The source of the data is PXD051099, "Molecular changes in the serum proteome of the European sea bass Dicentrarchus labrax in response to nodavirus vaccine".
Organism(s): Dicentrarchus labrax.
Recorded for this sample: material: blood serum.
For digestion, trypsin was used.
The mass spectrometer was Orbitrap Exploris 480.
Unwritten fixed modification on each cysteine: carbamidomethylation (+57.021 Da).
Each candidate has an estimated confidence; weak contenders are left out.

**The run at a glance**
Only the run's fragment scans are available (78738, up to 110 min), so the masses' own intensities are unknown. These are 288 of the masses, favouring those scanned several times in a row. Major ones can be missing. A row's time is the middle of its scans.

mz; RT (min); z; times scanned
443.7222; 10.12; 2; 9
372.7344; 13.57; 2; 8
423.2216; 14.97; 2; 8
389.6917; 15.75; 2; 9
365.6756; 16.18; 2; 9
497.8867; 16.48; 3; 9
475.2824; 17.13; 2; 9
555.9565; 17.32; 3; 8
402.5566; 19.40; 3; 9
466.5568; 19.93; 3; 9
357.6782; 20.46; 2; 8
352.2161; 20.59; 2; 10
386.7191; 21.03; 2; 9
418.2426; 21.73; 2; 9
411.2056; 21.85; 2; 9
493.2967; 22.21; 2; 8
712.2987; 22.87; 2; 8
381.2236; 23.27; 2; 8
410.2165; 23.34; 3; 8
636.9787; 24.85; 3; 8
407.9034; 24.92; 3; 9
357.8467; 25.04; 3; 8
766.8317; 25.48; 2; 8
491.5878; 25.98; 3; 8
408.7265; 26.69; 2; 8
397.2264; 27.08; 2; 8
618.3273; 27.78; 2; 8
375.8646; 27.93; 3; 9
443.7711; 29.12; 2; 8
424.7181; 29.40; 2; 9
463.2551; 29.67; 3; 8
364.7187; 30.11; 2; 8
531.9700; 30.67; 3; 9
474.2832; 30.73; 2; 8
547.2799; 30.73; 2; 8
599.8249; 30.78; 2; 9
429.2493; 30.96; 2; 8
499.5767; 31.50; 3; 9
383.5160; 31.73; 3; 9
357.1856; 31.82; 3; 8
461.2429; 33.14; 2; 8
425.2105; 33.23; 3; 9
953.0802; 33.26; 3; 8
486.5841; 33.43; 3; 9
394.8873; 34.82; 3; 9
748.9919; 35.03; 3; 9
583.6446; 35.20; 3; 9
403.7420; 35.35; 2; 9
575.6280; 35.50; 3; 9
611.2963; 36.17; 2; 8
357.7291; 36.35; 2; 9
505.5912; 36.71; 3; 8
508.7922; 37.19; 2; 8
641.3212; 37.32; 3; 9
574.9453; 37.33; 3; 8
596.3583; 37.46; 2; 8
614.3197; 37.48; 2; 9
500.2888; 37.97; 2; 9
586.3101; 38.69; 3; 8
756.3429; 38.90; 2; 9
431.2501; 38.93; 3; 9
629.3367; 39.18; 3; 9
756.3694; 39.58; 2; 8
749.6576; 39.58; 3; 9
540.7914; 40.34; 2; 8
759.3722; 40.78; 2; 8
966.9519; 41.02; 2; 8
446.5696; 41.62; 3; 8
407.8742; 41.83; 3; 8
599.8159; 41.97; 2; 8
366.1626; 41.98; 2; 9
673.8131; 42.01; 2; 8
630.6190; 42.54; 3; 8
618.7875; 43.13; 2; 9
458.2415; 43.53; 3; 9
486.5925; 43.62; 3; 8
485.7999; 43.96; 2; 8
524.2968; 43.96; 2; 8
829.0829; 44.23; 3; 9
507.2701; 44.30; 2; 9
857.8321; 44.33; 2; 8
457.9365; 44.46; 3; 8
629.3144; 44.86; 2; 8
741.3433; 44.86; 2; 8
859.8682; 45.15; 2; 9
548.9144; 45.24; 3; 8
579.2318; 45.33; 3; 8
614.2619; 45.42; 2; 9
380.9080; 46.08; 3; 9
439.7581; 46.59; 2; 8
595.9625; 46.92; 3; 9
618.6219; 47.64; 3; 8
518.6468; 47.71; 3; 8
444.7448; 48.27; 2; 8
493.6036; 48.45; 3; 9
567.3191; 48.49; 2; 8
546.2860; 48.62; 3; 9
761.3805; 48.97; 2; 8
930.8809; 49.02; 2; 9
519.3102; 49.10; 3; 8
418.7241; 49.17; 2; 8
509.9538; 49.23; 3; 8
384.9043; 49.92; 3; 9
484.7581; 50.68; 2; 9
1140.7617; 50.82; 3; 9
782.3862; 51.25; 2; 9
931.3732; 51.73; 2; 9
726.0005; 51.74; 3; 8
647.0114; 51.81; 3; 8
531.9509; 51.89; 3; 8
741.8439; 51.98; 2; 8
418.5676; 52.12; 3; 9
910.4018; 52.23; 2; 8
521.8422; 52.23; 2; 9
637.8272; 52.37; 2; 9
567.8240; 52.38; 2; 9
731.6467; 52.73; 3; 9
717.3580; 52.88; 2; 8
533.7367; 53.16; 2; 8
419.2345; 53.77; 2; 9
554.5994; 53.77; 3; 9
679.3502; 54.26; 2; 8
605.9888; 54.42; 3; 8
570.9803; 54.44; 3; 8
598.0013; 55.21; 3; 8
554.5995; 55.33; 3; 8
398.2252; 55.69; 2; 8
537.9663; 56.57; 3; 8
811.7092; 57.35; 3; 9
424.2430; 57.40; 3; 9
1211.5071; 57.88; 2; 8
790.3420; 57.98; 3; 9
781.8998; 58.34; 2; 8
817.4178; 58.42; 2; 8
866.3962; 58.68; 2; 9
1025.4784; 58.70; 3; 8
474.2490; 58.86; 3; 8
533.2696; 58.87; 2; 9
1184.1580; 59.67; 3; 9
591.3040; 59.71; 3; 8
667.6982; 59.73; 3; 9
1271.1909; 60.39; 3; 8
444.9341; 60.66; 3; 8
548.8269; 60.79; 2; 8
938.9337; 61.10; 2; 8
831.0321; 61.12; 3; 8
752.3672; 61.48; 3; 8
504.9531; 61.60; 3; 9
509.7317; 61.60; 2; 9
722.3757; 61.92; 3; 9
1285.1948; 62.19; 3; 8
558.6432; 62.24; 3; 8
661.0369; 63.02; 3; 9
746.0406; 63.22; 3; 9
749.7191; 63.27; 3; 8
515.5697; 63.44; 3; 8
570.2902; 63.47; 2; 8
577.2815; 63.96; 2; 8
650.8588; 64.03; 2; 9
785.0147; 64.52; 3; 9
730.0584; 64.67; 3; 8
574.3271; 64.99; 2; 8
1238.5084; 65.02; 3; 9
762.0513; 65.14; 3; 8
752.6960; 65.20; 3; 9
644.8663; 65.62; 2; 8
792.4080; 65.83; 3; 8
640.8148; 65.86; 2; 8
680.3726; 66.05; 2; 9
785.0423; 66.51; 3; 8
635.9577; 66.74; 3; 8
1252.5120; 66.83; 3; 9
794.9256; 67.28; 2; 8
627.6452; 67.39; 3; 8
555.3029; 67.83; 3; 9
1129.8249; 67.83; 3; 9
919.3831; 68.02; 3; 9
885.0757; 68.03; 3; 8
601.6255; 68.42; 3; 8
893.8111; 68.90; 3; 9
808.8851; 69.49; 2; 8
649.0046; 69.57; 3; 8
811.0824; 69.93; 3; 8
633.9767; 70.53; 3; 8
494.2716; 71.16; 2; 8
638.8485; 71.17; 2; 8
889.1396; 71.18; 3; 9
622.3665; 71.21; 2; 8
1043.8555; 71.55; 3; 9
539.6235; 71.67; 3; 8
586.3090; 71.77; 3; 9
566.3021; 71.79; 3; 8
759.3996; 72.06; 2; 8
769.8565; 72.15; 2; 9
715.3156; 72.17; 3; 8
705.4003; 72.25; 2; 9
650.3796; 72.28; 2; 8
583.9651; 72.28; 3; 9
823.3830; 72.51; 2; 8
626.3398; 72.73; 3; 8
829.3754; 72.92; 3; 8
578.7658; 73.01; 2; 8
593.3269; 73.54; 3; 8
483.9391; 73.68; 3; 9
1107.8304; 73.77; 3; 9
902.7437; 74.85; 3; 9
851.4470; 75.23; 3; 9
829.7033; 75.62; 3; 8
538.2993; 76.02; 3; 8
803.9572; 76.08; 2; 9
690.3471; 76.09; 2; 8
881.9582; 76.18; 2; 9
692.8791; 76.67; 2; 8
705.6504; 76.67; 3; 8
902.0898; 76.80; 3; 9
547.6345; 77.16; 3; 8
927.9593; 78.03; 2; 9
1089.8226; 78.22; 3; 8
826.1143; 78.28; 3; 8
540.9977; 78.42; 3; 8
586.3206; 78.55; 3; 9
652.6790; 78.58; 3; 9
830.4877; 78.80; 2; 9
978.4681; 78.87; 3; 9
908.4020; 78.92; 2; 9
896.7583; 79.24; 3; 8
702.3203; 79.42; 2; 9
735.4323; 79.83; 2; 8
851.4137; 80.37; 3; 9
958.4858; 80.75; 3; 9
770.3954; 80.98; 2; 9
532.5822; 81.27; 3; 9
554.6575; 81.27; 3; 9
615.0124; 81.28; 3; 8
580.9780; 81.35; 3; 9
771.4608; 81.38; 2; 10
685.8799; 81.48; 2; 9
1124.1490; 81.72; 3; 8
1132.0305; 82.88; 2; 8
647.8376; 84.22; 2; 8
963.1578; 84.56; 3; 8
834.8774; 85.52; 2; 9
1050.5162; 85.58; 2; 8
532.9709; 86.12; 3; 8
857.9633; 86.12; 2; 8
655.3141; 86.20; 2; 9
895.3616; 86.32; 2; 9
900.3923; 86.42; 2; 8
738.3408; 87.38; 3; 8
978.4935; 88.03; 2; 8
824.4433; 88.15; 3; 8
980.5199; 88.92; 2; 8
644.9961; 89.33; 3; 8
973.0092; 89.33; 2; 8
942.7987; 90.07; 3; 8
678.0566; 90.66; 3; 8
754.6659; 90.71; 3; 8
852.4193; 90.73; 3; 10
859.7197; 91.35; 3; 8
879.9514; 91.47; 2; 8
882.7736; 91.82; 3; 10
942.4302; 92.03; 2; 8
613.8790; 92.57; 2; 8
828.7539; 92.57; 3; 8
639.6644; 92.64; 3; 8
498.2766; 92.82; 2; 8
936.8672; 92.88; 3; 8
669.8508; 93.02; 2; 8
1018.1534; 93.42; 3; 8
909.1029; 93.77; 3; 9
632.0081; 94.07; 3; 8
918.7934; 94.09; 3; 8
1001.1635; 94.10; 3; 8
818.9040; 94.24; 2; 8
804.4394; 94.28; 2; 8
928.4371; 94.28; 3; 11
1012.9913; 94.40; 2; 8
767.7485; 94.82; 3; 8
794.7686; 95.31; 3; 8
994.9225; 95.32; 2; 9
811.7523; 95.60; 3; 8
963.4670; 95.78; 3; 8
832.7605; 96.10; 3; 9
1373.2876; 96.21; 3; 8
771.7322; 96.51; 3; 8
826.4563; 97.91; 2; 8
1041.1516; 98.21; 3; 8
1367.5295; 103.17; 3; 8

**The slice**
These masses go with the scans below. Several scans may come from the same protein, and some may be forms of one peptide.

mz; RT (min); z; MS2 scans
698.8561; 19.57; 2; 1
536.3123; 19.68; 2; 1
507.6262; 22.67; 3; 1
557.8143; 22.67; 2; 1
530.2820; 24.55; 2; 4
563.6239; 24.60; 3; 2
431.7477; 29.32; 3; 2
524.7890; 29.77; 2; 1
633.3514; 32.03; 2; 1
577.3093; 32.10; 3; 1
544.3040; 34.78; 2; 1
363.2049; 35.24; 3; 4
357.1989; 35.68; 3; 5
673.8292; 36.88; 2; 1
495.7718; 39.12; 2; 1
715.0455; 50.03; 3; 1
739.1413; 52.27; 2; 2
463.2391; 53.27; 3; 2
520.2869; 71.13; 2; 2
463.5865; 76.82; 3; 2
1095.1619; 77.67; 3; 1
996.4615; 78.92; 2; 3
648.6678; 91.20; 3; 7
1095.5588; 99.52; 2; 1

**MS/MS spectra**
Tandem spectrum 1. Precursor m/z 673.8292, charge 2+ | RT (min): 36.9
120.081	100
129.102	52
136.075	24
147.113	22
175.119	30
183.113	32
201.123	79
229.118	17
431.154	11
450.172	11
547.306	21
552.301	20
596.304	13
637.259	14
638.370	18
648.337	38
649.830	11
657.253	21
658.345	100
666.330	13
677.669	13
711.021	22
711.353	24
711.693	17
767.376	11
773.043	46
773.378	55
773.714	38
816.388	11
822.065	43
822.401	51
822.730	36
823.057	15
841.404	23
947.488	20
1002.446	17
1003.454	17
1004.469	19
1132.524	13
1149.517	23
Proposed sequence: none found

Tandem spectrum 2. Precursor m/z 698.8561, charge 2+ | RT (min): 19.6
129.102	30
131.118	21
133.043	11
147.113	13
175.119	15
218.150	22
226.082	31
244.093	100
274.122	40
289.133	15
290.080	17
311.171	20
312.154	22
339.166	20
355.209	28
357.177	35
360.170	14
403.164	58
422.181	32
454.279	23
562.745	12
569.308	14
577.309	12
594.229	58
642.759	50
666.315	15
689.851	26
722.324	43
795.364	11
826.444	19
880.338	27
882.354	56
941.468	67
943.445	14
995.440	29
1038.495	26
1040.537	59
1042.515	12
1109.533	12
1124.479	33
Proposed sequence: unidentified

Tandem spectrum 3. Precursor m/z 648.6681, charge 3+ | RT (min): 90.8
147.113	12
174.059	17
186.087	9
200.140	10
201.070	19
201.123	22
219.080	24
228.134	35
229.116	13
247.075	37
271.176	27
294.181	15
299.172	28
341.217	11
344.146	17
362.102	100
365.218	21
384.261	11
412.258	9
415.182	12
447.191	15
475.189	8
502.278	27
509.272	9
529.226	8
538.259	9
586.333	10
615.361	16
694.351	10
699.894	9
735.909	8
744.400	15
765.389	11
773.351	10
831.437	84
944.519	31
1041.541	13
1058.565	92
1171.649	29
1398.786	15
Proposed sequence: MDDLAGGLINLSELHAFK
Certainty: 99%
Protein: Globin domain-containing protein (LOC127357144, A0A8P4KH56)
Peak identities: 147.11 y1; 294.18 y2; 365.22 y3; 502.28 y4; 615.36 y5; 744.40 y6; 831.44 y7; 944.52 y8; 1058.57 y9; 1171.65 y10; 586.33 y10++; 1398.79 y13; 699.89 y13++; 247.08 b2; 362.10 b3; 475.19 b4; 773.35 b8; 1041.54 y9-NH3; 219.08 a2; 447.19 a4; 186.09 int(AGG); 200.14 int(IN-CO); 201.12 int(LS); 228.13 int(IN); 229.12 int(DL); 299.17 int(LAGG); 341.22 int(LIN); 344.15 int(DDL); 415.18 int(DDLA)

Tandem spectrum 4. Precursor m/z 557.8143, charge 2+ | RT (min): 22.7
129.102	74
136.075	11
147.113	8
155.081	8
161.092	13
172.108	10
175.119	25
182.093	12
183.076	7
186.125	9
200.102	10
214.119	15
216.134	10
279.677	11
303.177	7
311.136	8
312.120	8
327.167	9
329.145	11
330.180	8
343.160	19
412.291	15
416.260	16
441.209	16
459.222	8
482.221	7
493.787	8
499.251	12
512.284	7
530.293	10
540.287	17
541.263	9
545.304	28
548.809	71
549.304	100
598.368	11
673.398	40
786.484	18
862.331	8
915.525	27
Proposed sequence: QAELQSAVLR
Certainty: 90%
Protein: SH3 domain-containing protein (ppp1r13bb, A0A8C4F8S1)
Peak identities: 175.12 y1; 673.40 y6; 786.48 y7; 915.53 y8; 493.79 y9++; 200.10 b2; 329.15 b3; 182.09 b2-H2O; 183.08 b2-NH3; 311.14 b3-H2O; 312.12 b3-NH3; 172.11 a2; 548.81 prec-H2O++; 549.30 prec-NH3++

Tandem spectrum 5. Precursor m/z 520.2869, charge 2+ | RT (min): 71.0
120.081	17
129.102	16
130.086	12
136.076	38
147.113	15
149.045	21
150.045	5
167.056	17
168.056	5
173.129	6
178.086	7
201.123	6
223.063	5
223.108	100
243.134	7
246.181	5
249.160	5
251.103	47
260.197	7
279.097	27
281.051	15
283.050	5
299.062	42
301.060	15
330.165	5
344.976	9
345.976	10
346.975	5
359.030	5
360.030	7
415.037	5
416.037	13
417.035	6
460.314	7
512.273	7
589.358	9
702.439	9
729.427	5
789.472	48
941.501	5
Proposed sequence: SYSLESLLK
Certainty: 99%
Protein: Serpin domain-containing protein (A0A8P4KBS7)
Peak identities: 147.11 y1; 260.20 y2; 460.31 y4; 589.36 y5; 702.44 y6; 789.47 y7; 251.10 b2; 129.10 y1-H2O; 130.09 y1-NH3; 223.11 a2; 173.13 int(SL-CO); 201.12 int(SL); 243.13 int(LE); 330.17 int(SLE); 136.08 imm. Y

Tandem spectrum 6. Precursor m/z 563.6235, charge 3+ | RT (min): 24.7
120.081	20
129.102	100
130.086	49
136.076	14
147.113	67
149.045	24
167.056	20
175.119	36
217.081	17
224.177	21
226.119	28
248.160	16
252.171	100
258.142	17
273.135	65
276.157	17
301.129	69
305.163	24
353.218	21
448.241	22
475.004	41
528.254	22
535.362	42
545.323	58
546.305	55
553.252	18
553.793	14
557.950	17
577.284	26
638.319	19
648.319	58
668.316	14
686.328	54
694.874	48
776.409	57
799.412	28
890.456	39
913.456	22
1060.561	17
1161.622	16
Proposed sequence: HYGGLTGLNKAETAEK
Certainty: 99%
Protein: Phosphoglycerate mutase (pgam2, A0A8P4GI10)
Peak identities: 147.11 y1; 276.16 y2; 448.24 y4; 577.28 y5; 648.32 y6; 776.41 y7; 890.46 y8; 1060.56 y10; 1161.62 y11; 694.87 y14++; 301.13 b2; 528.25 b5; 686.33 b7; 799.41 b8; 913.46 b9; 129.10 y1-H2O; 130.09 y1-NH3; 258.14 y2-H2O; 668.32 b7-H2O; 273.14 a2; 557.95 prec-NH3+++; 136.08 imm. Y

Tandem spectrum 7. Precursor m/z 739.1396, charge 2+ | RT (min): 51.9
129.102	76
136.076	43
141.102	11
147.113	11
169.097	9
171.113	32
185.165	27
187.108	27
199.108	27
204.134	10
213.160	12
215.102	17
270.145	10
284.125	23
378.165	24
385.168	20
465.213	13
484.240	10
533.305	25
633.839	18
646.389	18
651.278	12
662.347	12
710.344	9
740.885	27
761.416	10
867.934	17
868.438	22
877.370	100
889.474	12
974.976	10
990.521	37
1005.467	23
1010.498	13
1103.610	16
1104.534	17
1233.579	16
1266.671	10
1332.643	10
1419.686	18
Proposed sequence: unknown
A peptide near this m/z would explain some peaks: TPADVTTLSVEVKPEADCTGK (3+, m/z 740.03): 147.11 y1; 199.11 b2; 204.13 y2; 270.15 b3; 465.21 y4; 484.24 b5; 651.28 y6; 877.37 y8; 1005.47 y9; 1104.53 y10; 1233.58 y11; 1332.64 y12; 1419.69 y13

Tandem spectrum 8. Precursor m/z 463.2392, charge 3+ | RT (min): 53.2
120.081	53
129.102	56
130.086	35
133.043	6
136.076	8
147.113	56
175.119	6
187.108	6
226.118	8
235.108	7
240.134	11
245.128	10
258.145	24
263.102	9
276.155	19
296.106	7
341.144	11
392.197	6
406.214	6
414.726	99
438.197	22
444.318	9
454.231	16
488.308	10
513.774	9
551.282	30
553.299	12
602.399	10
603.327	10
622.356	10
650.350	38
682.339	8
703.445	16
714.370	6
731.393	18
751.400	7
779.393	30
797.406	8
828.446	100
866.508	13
Proposed sequence: FDVCYTSVLKR
Certainty: 99%
Protein: Phosphoglycerate mutase (pgam2, A0A8P4GI10)
Peak identities: 175.12 y1; 602.40 y5; 703.45 y6; 866.51 y7; 513.77 y8++; 263.10 b2; 235.11 a2; 120.08 imm. F; 133.04 imm. C(cam); 136.08 imm. Y

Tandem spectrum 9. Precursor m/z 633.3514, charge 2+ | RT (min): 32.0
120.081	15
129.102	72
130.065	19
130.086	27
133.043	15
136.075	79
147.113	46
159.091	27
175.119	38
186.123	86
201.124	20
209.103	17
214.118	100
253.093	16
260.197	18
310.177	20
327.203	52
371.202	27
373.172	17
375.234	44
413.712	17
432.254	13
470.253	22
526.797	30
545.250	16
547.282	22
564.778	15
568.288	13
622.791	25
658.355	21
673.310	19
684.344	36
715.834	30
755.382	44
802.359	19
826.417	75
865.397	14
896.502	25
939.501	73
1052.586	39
Proposed sequence: NVIIAAHGN(deam)SLR
Certainty: 98%
Protein: Phosphoglycerate mutase (pgam2, A0A8P4GI10)
Peak identities: 175.12 y1; 375.23 y3; 547.28 y5; 684.34 y6; 755.38 y7; 826.42 y8; 413.71 y8++; 939.50 y9; 470.25 y9++; 1052.59 y10; 526.80 y10++; 214.12 b2; 327.20 b3; 310.18 b3-NH3; 186.12 a2; 201.12 int(SL); 209.10 int(AH); 373.17 int(GN(deam)SL)

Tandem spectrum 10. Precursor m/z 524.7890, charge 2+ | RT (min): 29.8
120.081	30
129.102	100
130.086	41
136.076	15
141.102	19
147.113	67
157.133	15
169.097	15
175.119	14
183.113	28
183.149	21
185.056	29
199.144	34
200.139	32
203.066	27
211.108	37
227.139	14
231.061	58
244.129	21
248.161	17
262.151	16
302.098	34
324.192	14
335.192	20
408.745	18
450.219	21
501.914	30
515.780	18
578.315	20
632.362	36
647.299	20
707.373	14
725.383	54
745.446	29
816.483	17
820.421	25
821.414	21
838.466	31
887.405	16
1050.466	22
Proposed sequence: SILLDMQTK
Certainty: 40%
Close rivals: DSVTIVWTK - 5%
Protein: PH-interacting protein (phip, A0A8C4HYW4), if the peptide is right
Peak identities (top candidate): 147.11 y1; 248.16 y2; 129.10 y1-H2O; 130.09 y1-NH3; 183.11 b2-H2O; 515.78 prec-H2O++
Further peaks fit a co-eluting peptide: DDALDKIEK (2+, m/z 523.77): 231.06 b2; 302.10 b3; 632.36 y5; 745.45 y6; 816.48 y7

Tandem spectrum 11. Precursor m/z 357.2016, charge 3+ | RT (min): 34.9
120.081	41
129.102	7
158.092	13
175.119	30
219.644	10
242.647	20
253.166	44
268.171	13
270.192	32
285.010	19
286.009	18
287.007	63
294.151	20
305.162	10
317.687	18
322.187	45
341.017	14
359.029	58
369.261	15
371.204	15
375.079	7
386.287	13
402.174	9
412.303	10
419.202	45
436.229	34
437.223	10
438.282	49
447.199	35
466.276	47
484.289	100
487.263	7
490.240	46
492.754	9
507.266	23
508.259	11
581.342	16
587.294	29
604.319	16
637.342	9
Proposed sequence: LRVD(-h2o)PANFR
Certainty: 90%
Protein: Globin domain-containing protein (LOC127357144, A0A8P4KH56)
Peak identities: 175.12 y1; 322.19 y2; 436.23 y3; 507.27 y4; 604.32 y5; 270.19 b2; 369.26 b3; 466.28 b4; 317.69 b6++; 158.09 y1-NH3; 305.16 y2-NH3; 419.20 y3-NH3; 490.24 y4-NH3; 587.29 y5-NH3; 294.15 y5-NH3++; 253.17 b2-NH3; 438.28 a4; 120.08 imm. F

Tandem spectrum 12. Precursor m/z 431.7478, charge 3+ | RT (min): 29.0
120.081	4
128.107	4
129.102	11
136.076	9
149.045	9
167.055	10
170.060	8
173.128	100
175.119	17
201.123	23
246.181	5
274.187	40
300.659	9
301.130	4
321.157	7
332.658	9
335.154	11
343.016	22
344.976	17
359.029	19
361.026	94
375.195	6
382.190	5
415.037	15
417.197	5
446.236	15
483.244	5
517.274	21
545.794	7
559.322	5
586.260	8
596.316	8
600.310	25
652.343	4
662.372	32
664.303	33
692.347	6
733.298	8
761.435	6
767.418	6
Proposed sequence: unassigned

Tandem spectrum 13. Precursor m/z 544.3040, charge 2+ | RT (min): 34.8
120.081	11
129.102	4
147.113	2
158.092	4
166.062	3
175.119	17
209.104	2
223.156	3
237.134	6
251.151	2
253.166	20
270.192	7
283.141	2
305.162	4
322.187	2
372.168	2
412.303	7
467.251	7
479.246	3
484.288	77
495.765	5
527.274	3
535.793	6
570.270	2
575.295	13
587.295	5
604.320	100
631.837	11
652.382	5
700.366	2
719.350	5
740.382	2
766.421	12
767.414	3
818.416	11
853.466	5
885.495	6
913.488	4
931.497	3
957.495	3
Against scan 11, the neutral mass is about 18.01 Da heavier. The peaks in common include scan 11's b2, y1, y2 and y5. Moved by the same mass: scan 11's b4 to 484.29.
Proposed sequence: LRVDPANFR
Certainty: 99%
Protein: Globin domain-containing protein (LOC127357144, A0A8P4KH56)
Peak identities: 175.12 y1; 322.19 y2; 604.32 y5; 719.35 y6; 818.42 y7; 270.19 b2; 484.29 b4; 652.38 b6; 766.42 b7; 913.49 b8; 158.09 y1-NH3; 305.16 y2-NH3; 587.30 y5-NH3; 957.50 y8-NH3; 479.25 y8-NH3++; 253.17 b2-NH3; 885.50 a8; 535.79 prec-NH3++; 283.14 int(PAN); 120.08 imm. F

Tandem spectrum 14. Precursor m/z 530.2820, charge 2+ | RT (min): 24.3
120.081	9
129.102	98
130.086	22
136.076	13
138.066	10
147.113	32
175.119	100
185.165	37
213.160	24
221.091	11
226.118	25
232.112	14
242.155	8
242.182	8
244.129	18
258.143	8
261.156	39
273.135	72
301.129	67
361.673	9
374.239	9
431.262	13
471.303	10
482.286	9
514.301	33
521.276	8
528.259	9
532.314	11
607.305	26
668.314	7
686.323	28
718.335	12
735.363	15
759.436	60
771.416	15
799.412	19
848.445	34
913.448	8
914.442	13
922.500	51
Relative to scan 6, this peptide measures about 629.30 Da lighter. Recurring here: scan 6's b2, b5, b7, b8, b9 and y1. Shifted by that mass: that scan's y8 to 261.16 (y2 here), y10 to 431.26 (y4 here), y11 to 532.31 (y5 here).
Proposed sequence: HYGGLTGLNK
Certainty: 99%
Protein: Phosphoglycerate mutase (pgam2, A0A8P4GI10)
Peak identities: 147.11 y1; 261.16 y2; 374.24 y3; 431.26 y4; 532.31 y5; 759.44 y8; 922.50 y9; 301.13 b2; 528.26 b5; 686.32 b7; 799.41 b8; 913.45 b9; 129.10 y1-H2O; 130.09 y1-NH3; 244.13 y2-NH3; 514.30 y5-H2O; 258.14 y5-NH3++; 668.31 b7-H2O; 273.14 a2; 771.42 a8; 521.28 prec-H2O++; 221.09 int(YG); 136.08 imm. Y

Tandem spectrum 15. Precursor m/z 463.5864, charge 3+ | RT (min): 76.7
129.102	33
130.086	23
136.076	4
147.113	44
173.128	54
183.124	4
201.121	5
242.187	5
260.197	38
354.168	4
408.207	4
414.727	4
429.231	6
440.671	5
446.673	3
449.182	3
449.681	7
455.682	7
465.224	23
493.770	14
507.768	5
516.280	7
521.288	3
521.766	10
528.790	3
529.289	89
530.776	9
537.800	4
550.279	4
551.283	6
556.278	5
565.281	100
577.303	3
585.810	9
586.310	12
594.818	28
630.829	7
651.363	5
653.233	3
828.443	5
Proposed sequence: not identified

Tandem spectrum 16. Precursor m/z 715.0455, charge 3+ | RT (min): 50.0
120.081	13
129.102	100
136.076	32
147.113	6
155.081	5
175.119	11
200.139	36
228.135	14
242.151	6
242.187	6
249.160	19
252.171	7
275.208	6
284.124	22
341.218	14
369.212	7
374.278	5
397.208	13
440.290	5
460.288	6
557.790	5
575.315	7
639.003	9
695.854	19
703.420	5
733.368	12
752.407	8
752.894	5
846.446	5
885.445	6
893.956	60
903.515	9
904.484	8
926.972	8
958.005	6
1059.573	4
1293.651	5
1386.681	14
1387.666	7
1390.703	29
Proposed sequence: NLKPGELPTCESLKDTIAR isolated at M+1
Certainty: 99%
Protein: Phosphoglycerate mutase (pgam2, A0A8P4GI10)
Peak identities: 175.12 y1; 460.29 y4; 575.32 y5; 703.42 y6; 1293.65 y11; 1390.70 y12; 695.85 y12++; 752.41 y13++; 893.96 y16++; 958.01 y17++; 639.00 y17+++; 228.14 b2; 885.45 y16-NH3++; 200.14 a2; 284.12 int(PGE); 397.21 int(PGEL)

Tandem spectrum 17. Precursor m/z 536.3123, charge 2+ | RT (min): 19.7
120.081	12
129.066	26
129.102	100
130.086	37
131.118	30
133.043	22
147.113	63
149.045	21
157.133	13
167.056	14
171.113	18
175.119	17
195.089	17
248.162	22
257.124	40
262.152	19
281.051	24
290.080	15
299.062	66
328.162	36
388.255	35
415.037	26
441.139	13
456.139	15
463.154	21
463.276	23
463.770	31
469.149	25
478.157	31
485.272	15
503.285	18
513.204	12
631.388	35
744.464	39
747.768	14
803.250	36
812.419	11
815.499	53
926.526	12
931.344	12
Proposed sequence: GAQAIKDAGLK
Certainty: 99%
Protein: Phosphoglycerate mutase (pgam2, A0A8P4GI10)
Peak identities: 147.11 y1; 388.26 y4; 503.29 y5; 744.46 y7; 815.50 y8; 129.07 b2; 257.12 b3; 328.16 b4; 812.42 b9; 129.10 y1-H2O; 130.09 y1-NH3; 485.27 y5-H2O; 926.53 y9-NH3; 463.28 y9-H2O++; 463.77 y9-NH3++; 171.11 int(GL)

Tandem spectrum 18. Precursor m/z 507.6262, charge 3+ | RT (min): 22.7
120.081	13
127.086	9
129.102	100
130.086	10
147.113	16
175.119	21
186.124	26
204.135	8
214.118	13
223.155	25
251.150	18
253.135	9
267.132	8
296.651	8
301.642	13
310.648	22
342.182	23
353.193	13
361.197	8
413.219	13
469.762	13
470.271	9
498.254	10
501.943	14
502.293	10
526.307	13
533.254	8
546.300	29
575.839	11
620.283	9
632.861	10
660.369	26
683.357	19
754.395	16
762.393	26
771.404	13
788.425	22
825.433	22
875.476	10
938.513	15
Proposed sequence: AGKNVIIAAHGNSLR
Certainty: 99%
Protein: Phosphoglycerate mutase (pgam2, A0A8P4GI10)
Peak identities: 175.12 y1; 546.30 y5; 683.36 y6; 342.18 y6++; 754.40 y7; 825.43 y8; 413.22 y8++; 938.51 y9; 469.76 y9++; 526.31 y10++; 575.84 y11++; 632.86 y12++; 470.27 b5; 120.08 b3-H2O++; 353.19 b4-H2O

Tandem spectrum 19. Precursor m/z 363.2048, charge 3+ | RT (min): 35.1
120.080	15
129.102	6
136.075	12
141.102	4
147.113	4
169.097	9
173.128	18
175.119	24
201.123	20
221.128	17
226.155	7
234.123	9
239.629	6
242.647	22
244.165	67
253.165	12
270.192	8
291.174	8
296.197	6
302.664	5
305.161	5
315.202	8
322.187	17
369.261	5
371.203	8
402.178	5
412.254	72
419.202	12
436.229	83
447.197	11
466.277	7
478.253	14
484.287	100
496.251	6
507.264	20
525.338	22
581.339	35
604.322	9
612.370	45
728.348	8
Same neutral mass as scan 13, in a different charge state and at about the same time. The peaks in common include scan 13's b2, b4, y1, y2 and y5.
Proposed sequence: LRVDPANFR
Certainty: 99%
Protein: Globin domain-containing protein (LOC127357144, A0A8P4KH56)
Peak identities: 175.12 y1; 322.19 y2; 436.23 y3; 507.26 y4; 604.32 y5; 302.66 y5++; 270.19 b2; 369.26 b3; 484.29 b4; 242.65 b4++; 581.34 b5; 291.17 b5++; 305.16 y2-NH3; 419.20 y3-NH3; 253.17 b2-NH3; 466.28 b4-H2O; 141.10 int(PA-CO); 169.10 int(PA); 371.20 int(RVD); 120.08 imm. F
Further peaks fit a co-eluting peptide: LSIPAPK (2+, m/z 363.23): 147.11 y1; 201.12 b2; 244.17 y2; 315.20 y3; 412.25 y4; 525.34 y5; 612.37 y6

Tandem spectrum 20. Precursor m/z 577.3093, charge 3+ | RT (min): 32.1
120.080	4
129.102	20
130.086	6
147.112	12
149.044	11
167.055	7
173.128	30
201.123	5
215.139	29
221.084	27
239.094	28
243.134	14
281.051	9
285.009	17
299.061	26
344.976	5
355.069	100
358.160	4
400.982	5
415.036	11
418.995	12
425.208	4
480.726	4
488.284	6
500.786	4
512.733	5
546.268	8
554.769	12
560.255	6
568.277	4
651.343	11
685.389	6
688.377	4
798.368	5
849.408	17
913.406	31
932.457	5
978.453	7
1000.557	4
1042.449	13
Proposed sequence: KIEGTGVIEDMKNPAK
Certainty: 90%
Protein: Apolipoprotein D (apoda.1, A0A8C4IFR5)
Peak identities: 147.11 y1; 688.38 y6; 932.46 y8; 685.39 b7; 651.34 b12++; 129.10 y1-H2O; 130.09 y1-NH3; 201.12 y2-NH3

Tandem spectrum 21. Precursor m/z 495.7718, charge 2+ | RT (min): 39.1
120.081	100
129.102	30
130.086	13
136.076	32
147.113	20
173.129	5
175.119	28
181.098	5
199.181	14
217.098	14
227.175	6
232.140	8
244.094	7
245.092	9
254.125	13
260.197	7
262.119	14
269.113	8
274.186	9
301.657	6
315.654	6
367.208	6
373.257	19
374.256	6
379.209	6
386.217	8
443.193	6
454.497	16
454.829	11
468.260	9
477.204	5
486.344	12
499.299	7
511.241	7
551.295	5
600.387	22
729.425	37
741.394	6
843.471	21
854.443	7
Proposed sequence: FNENIVVR
Certainty: 99%
Protein: Galectin (LOC127362363, A0A8C4DDN3)
Peak identities: 175.12 y1; 274.19 y2; 373.26 y3; 486.34 y4; 600.39 y5; 729.43 y6; 843.47 y7; 262.12 b2; 245.09 b2-NH3; 244.09 int(NE); 120.08 imm. F

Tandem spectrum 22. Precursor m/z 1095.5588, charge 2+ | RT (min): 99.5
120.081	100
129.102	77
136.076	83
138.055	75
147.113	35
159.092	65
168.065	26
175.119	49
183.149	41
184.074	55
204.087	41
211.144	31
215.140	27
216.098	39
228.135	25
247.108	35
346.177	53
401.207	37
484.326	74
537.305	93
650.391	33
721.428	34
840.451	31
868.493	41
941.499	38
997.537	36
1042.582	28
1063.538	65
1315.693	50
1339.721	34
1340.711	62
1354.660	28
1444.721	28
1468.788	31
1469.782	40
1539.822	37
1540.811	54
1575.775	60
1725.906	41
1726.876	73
Proposed sequence: TLWTIMEGTDQMWLPVIR
Certainty: 90%
Protein: Phosphoglycerate mutase (pgam2, A0A8P4GI10)
Peak identities: 175.12 y1; 484.33 y4; 1042.58 y8; 1315.69 y11; 1444.72 y12; 1575.78 y13; 215.14 b2; 159.09 imm. W
Further peaks fit a co-eluting peptide: TGIEVSGTILTNILNTDSTDNQEFAISGFVK (3+, m/z 1095.56): 147.11 y1; 401.21 b4; 537.31 y5; 650.39 y6; 721.43 y7; 868.49 y8; 997.54 y9; 1354.66 y12

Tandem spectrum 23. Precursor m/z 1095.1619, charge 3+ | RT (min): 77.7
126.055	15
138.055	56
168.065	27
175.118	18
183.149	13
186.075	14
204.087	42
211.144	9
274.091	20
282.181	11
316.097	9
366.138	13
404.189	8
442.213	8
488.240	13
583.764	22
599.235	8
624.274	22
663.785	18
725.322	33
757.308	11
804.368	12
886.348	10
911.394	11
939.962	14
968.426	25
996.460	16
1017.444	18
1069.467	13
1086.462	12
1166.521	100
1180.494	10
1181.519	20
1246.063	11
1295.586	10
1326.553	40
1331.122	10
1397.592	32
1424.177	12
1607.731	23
Proposed sequence: unknown

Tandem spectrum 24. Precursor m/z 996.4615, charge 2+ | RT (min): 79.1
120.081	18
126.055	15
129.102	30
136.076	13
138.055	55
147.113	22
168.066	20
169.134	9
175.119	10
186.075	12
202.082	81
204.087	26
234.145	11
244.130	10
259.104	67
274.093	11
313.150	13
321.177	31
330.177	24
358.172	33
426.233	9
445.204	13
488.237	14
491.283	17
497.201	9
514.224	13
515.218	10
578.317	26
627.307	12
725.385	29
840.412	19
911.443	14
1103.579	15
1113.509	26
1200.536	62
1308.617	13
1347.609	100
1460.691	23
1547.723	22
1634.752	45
Proposed sequence: NSGVSSIFSDSADFSGISSK
Certainty: 99%
Protein: Serpin domain-containing protein (A0A8P4KBS7)
Peak identities: 147.11 y1; 234.15 y2; 321.18 y3; 491.28 y5; 578.32 y6; 725.39 y7; 840.41 y8; 911.44 y9; 1113.51 y11; 1200.54 y12; 1347.61 y13; 1460.69 y14; 1547.72 y15; 1634.75 y16; 202.08 b2; 259.10 b3; 358.17 b4; 445.20 b5; 129.10 y1-H2O; 514.22 b6-H2O; 627.31 b7-H2O; 330.18 a4; 244.13 int(SGV); 120.08 imm. F

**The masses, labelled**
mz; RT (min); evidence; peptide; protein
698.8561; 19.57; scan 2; unassigned; -
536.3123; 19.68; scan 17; GAQAIKDAGLK; pgam2
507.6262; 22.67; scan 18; AGKNVIIAAHGNSLR; pgam2
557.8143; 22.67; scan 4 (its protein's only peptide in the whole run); QAELQSAVLR; ppp1r13bb (rests on one peptide)
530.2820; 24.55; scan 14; HYGGLTGLNK; pgam2
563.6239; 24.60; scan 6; HYGGLTGLNKAETAEK; pgam2
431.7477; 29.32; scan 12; unassigned; -
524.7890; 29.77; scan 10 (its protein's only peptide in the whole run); SILLDMQTK (only a guess); phip, if the peptide is right (rests on one peptide)
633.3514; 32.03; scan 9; NVIIAAHGN(deam)SLR; pgam2
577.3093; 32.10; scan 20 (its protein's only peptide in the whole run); KIEGTGVIEDMKNPAK; apoda.1 (rests on one peptide)
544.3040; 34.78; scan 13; LRVDPANFR; Globin domain-containing protein (A0A8P4KH56)
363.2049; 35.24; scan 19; LRVDPANFR; Globin domain-containing protein (A0A8P4KH56)
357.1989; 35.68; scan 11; LRVD(-h2o)PANFR; Globin domain-containing protein (A0A8P4KH56)
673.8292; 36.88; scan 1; unassigned; -
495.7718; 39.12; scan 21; FNENIVVR; Galectin (A0A8C4DDN3)
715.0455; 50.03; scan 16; NLKPGELPTCESLKDTIAR isolated at M+1; pgam2
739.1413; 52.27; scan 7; unassigned; -
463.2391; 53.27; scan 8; FDVCYTSVLKR; pgam2
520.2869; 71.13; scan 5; SYSLESLLK; Serpin domain-containing protein (A0A8P4KBS7)
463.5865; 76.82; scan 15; unassigned; -
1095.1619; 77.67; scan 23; unassigned; -
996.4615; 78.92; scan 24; NSGVSSIFSDSADFSGISSK; Serpin domain-containing protein (A0A8P4KBS7)
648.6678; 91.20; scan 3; MDDLAGGLINLSELHAFK; Globin domain-containing protein (A0A8P4KH56)
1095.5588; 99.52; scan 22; TLWTIMEGTDQMWLPVIR; pgam2

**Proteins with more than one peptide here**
- Scans 3, 11, 13 and 19: 2 peptides of Globin domain-containing protein (LOC127357144, A0A8P4KH56). These scans cover residues 75-101 of its 143 residues.
- Scans 5 and 24: 2 peptides of Serpin domain-containing protein (A0A8P4KBS7). These scans cover residues 20-48 of its 117 residues.
- Scans 6, 8, 9, 14, 16, 17, 18 and 22: 8 peptides of Phosphoglycerate mutase (pgam2, A0A8P4GI10). These scans cover residues 42-63, 67-84, 92-107, 145-163 and 178-192 of its 255 residues.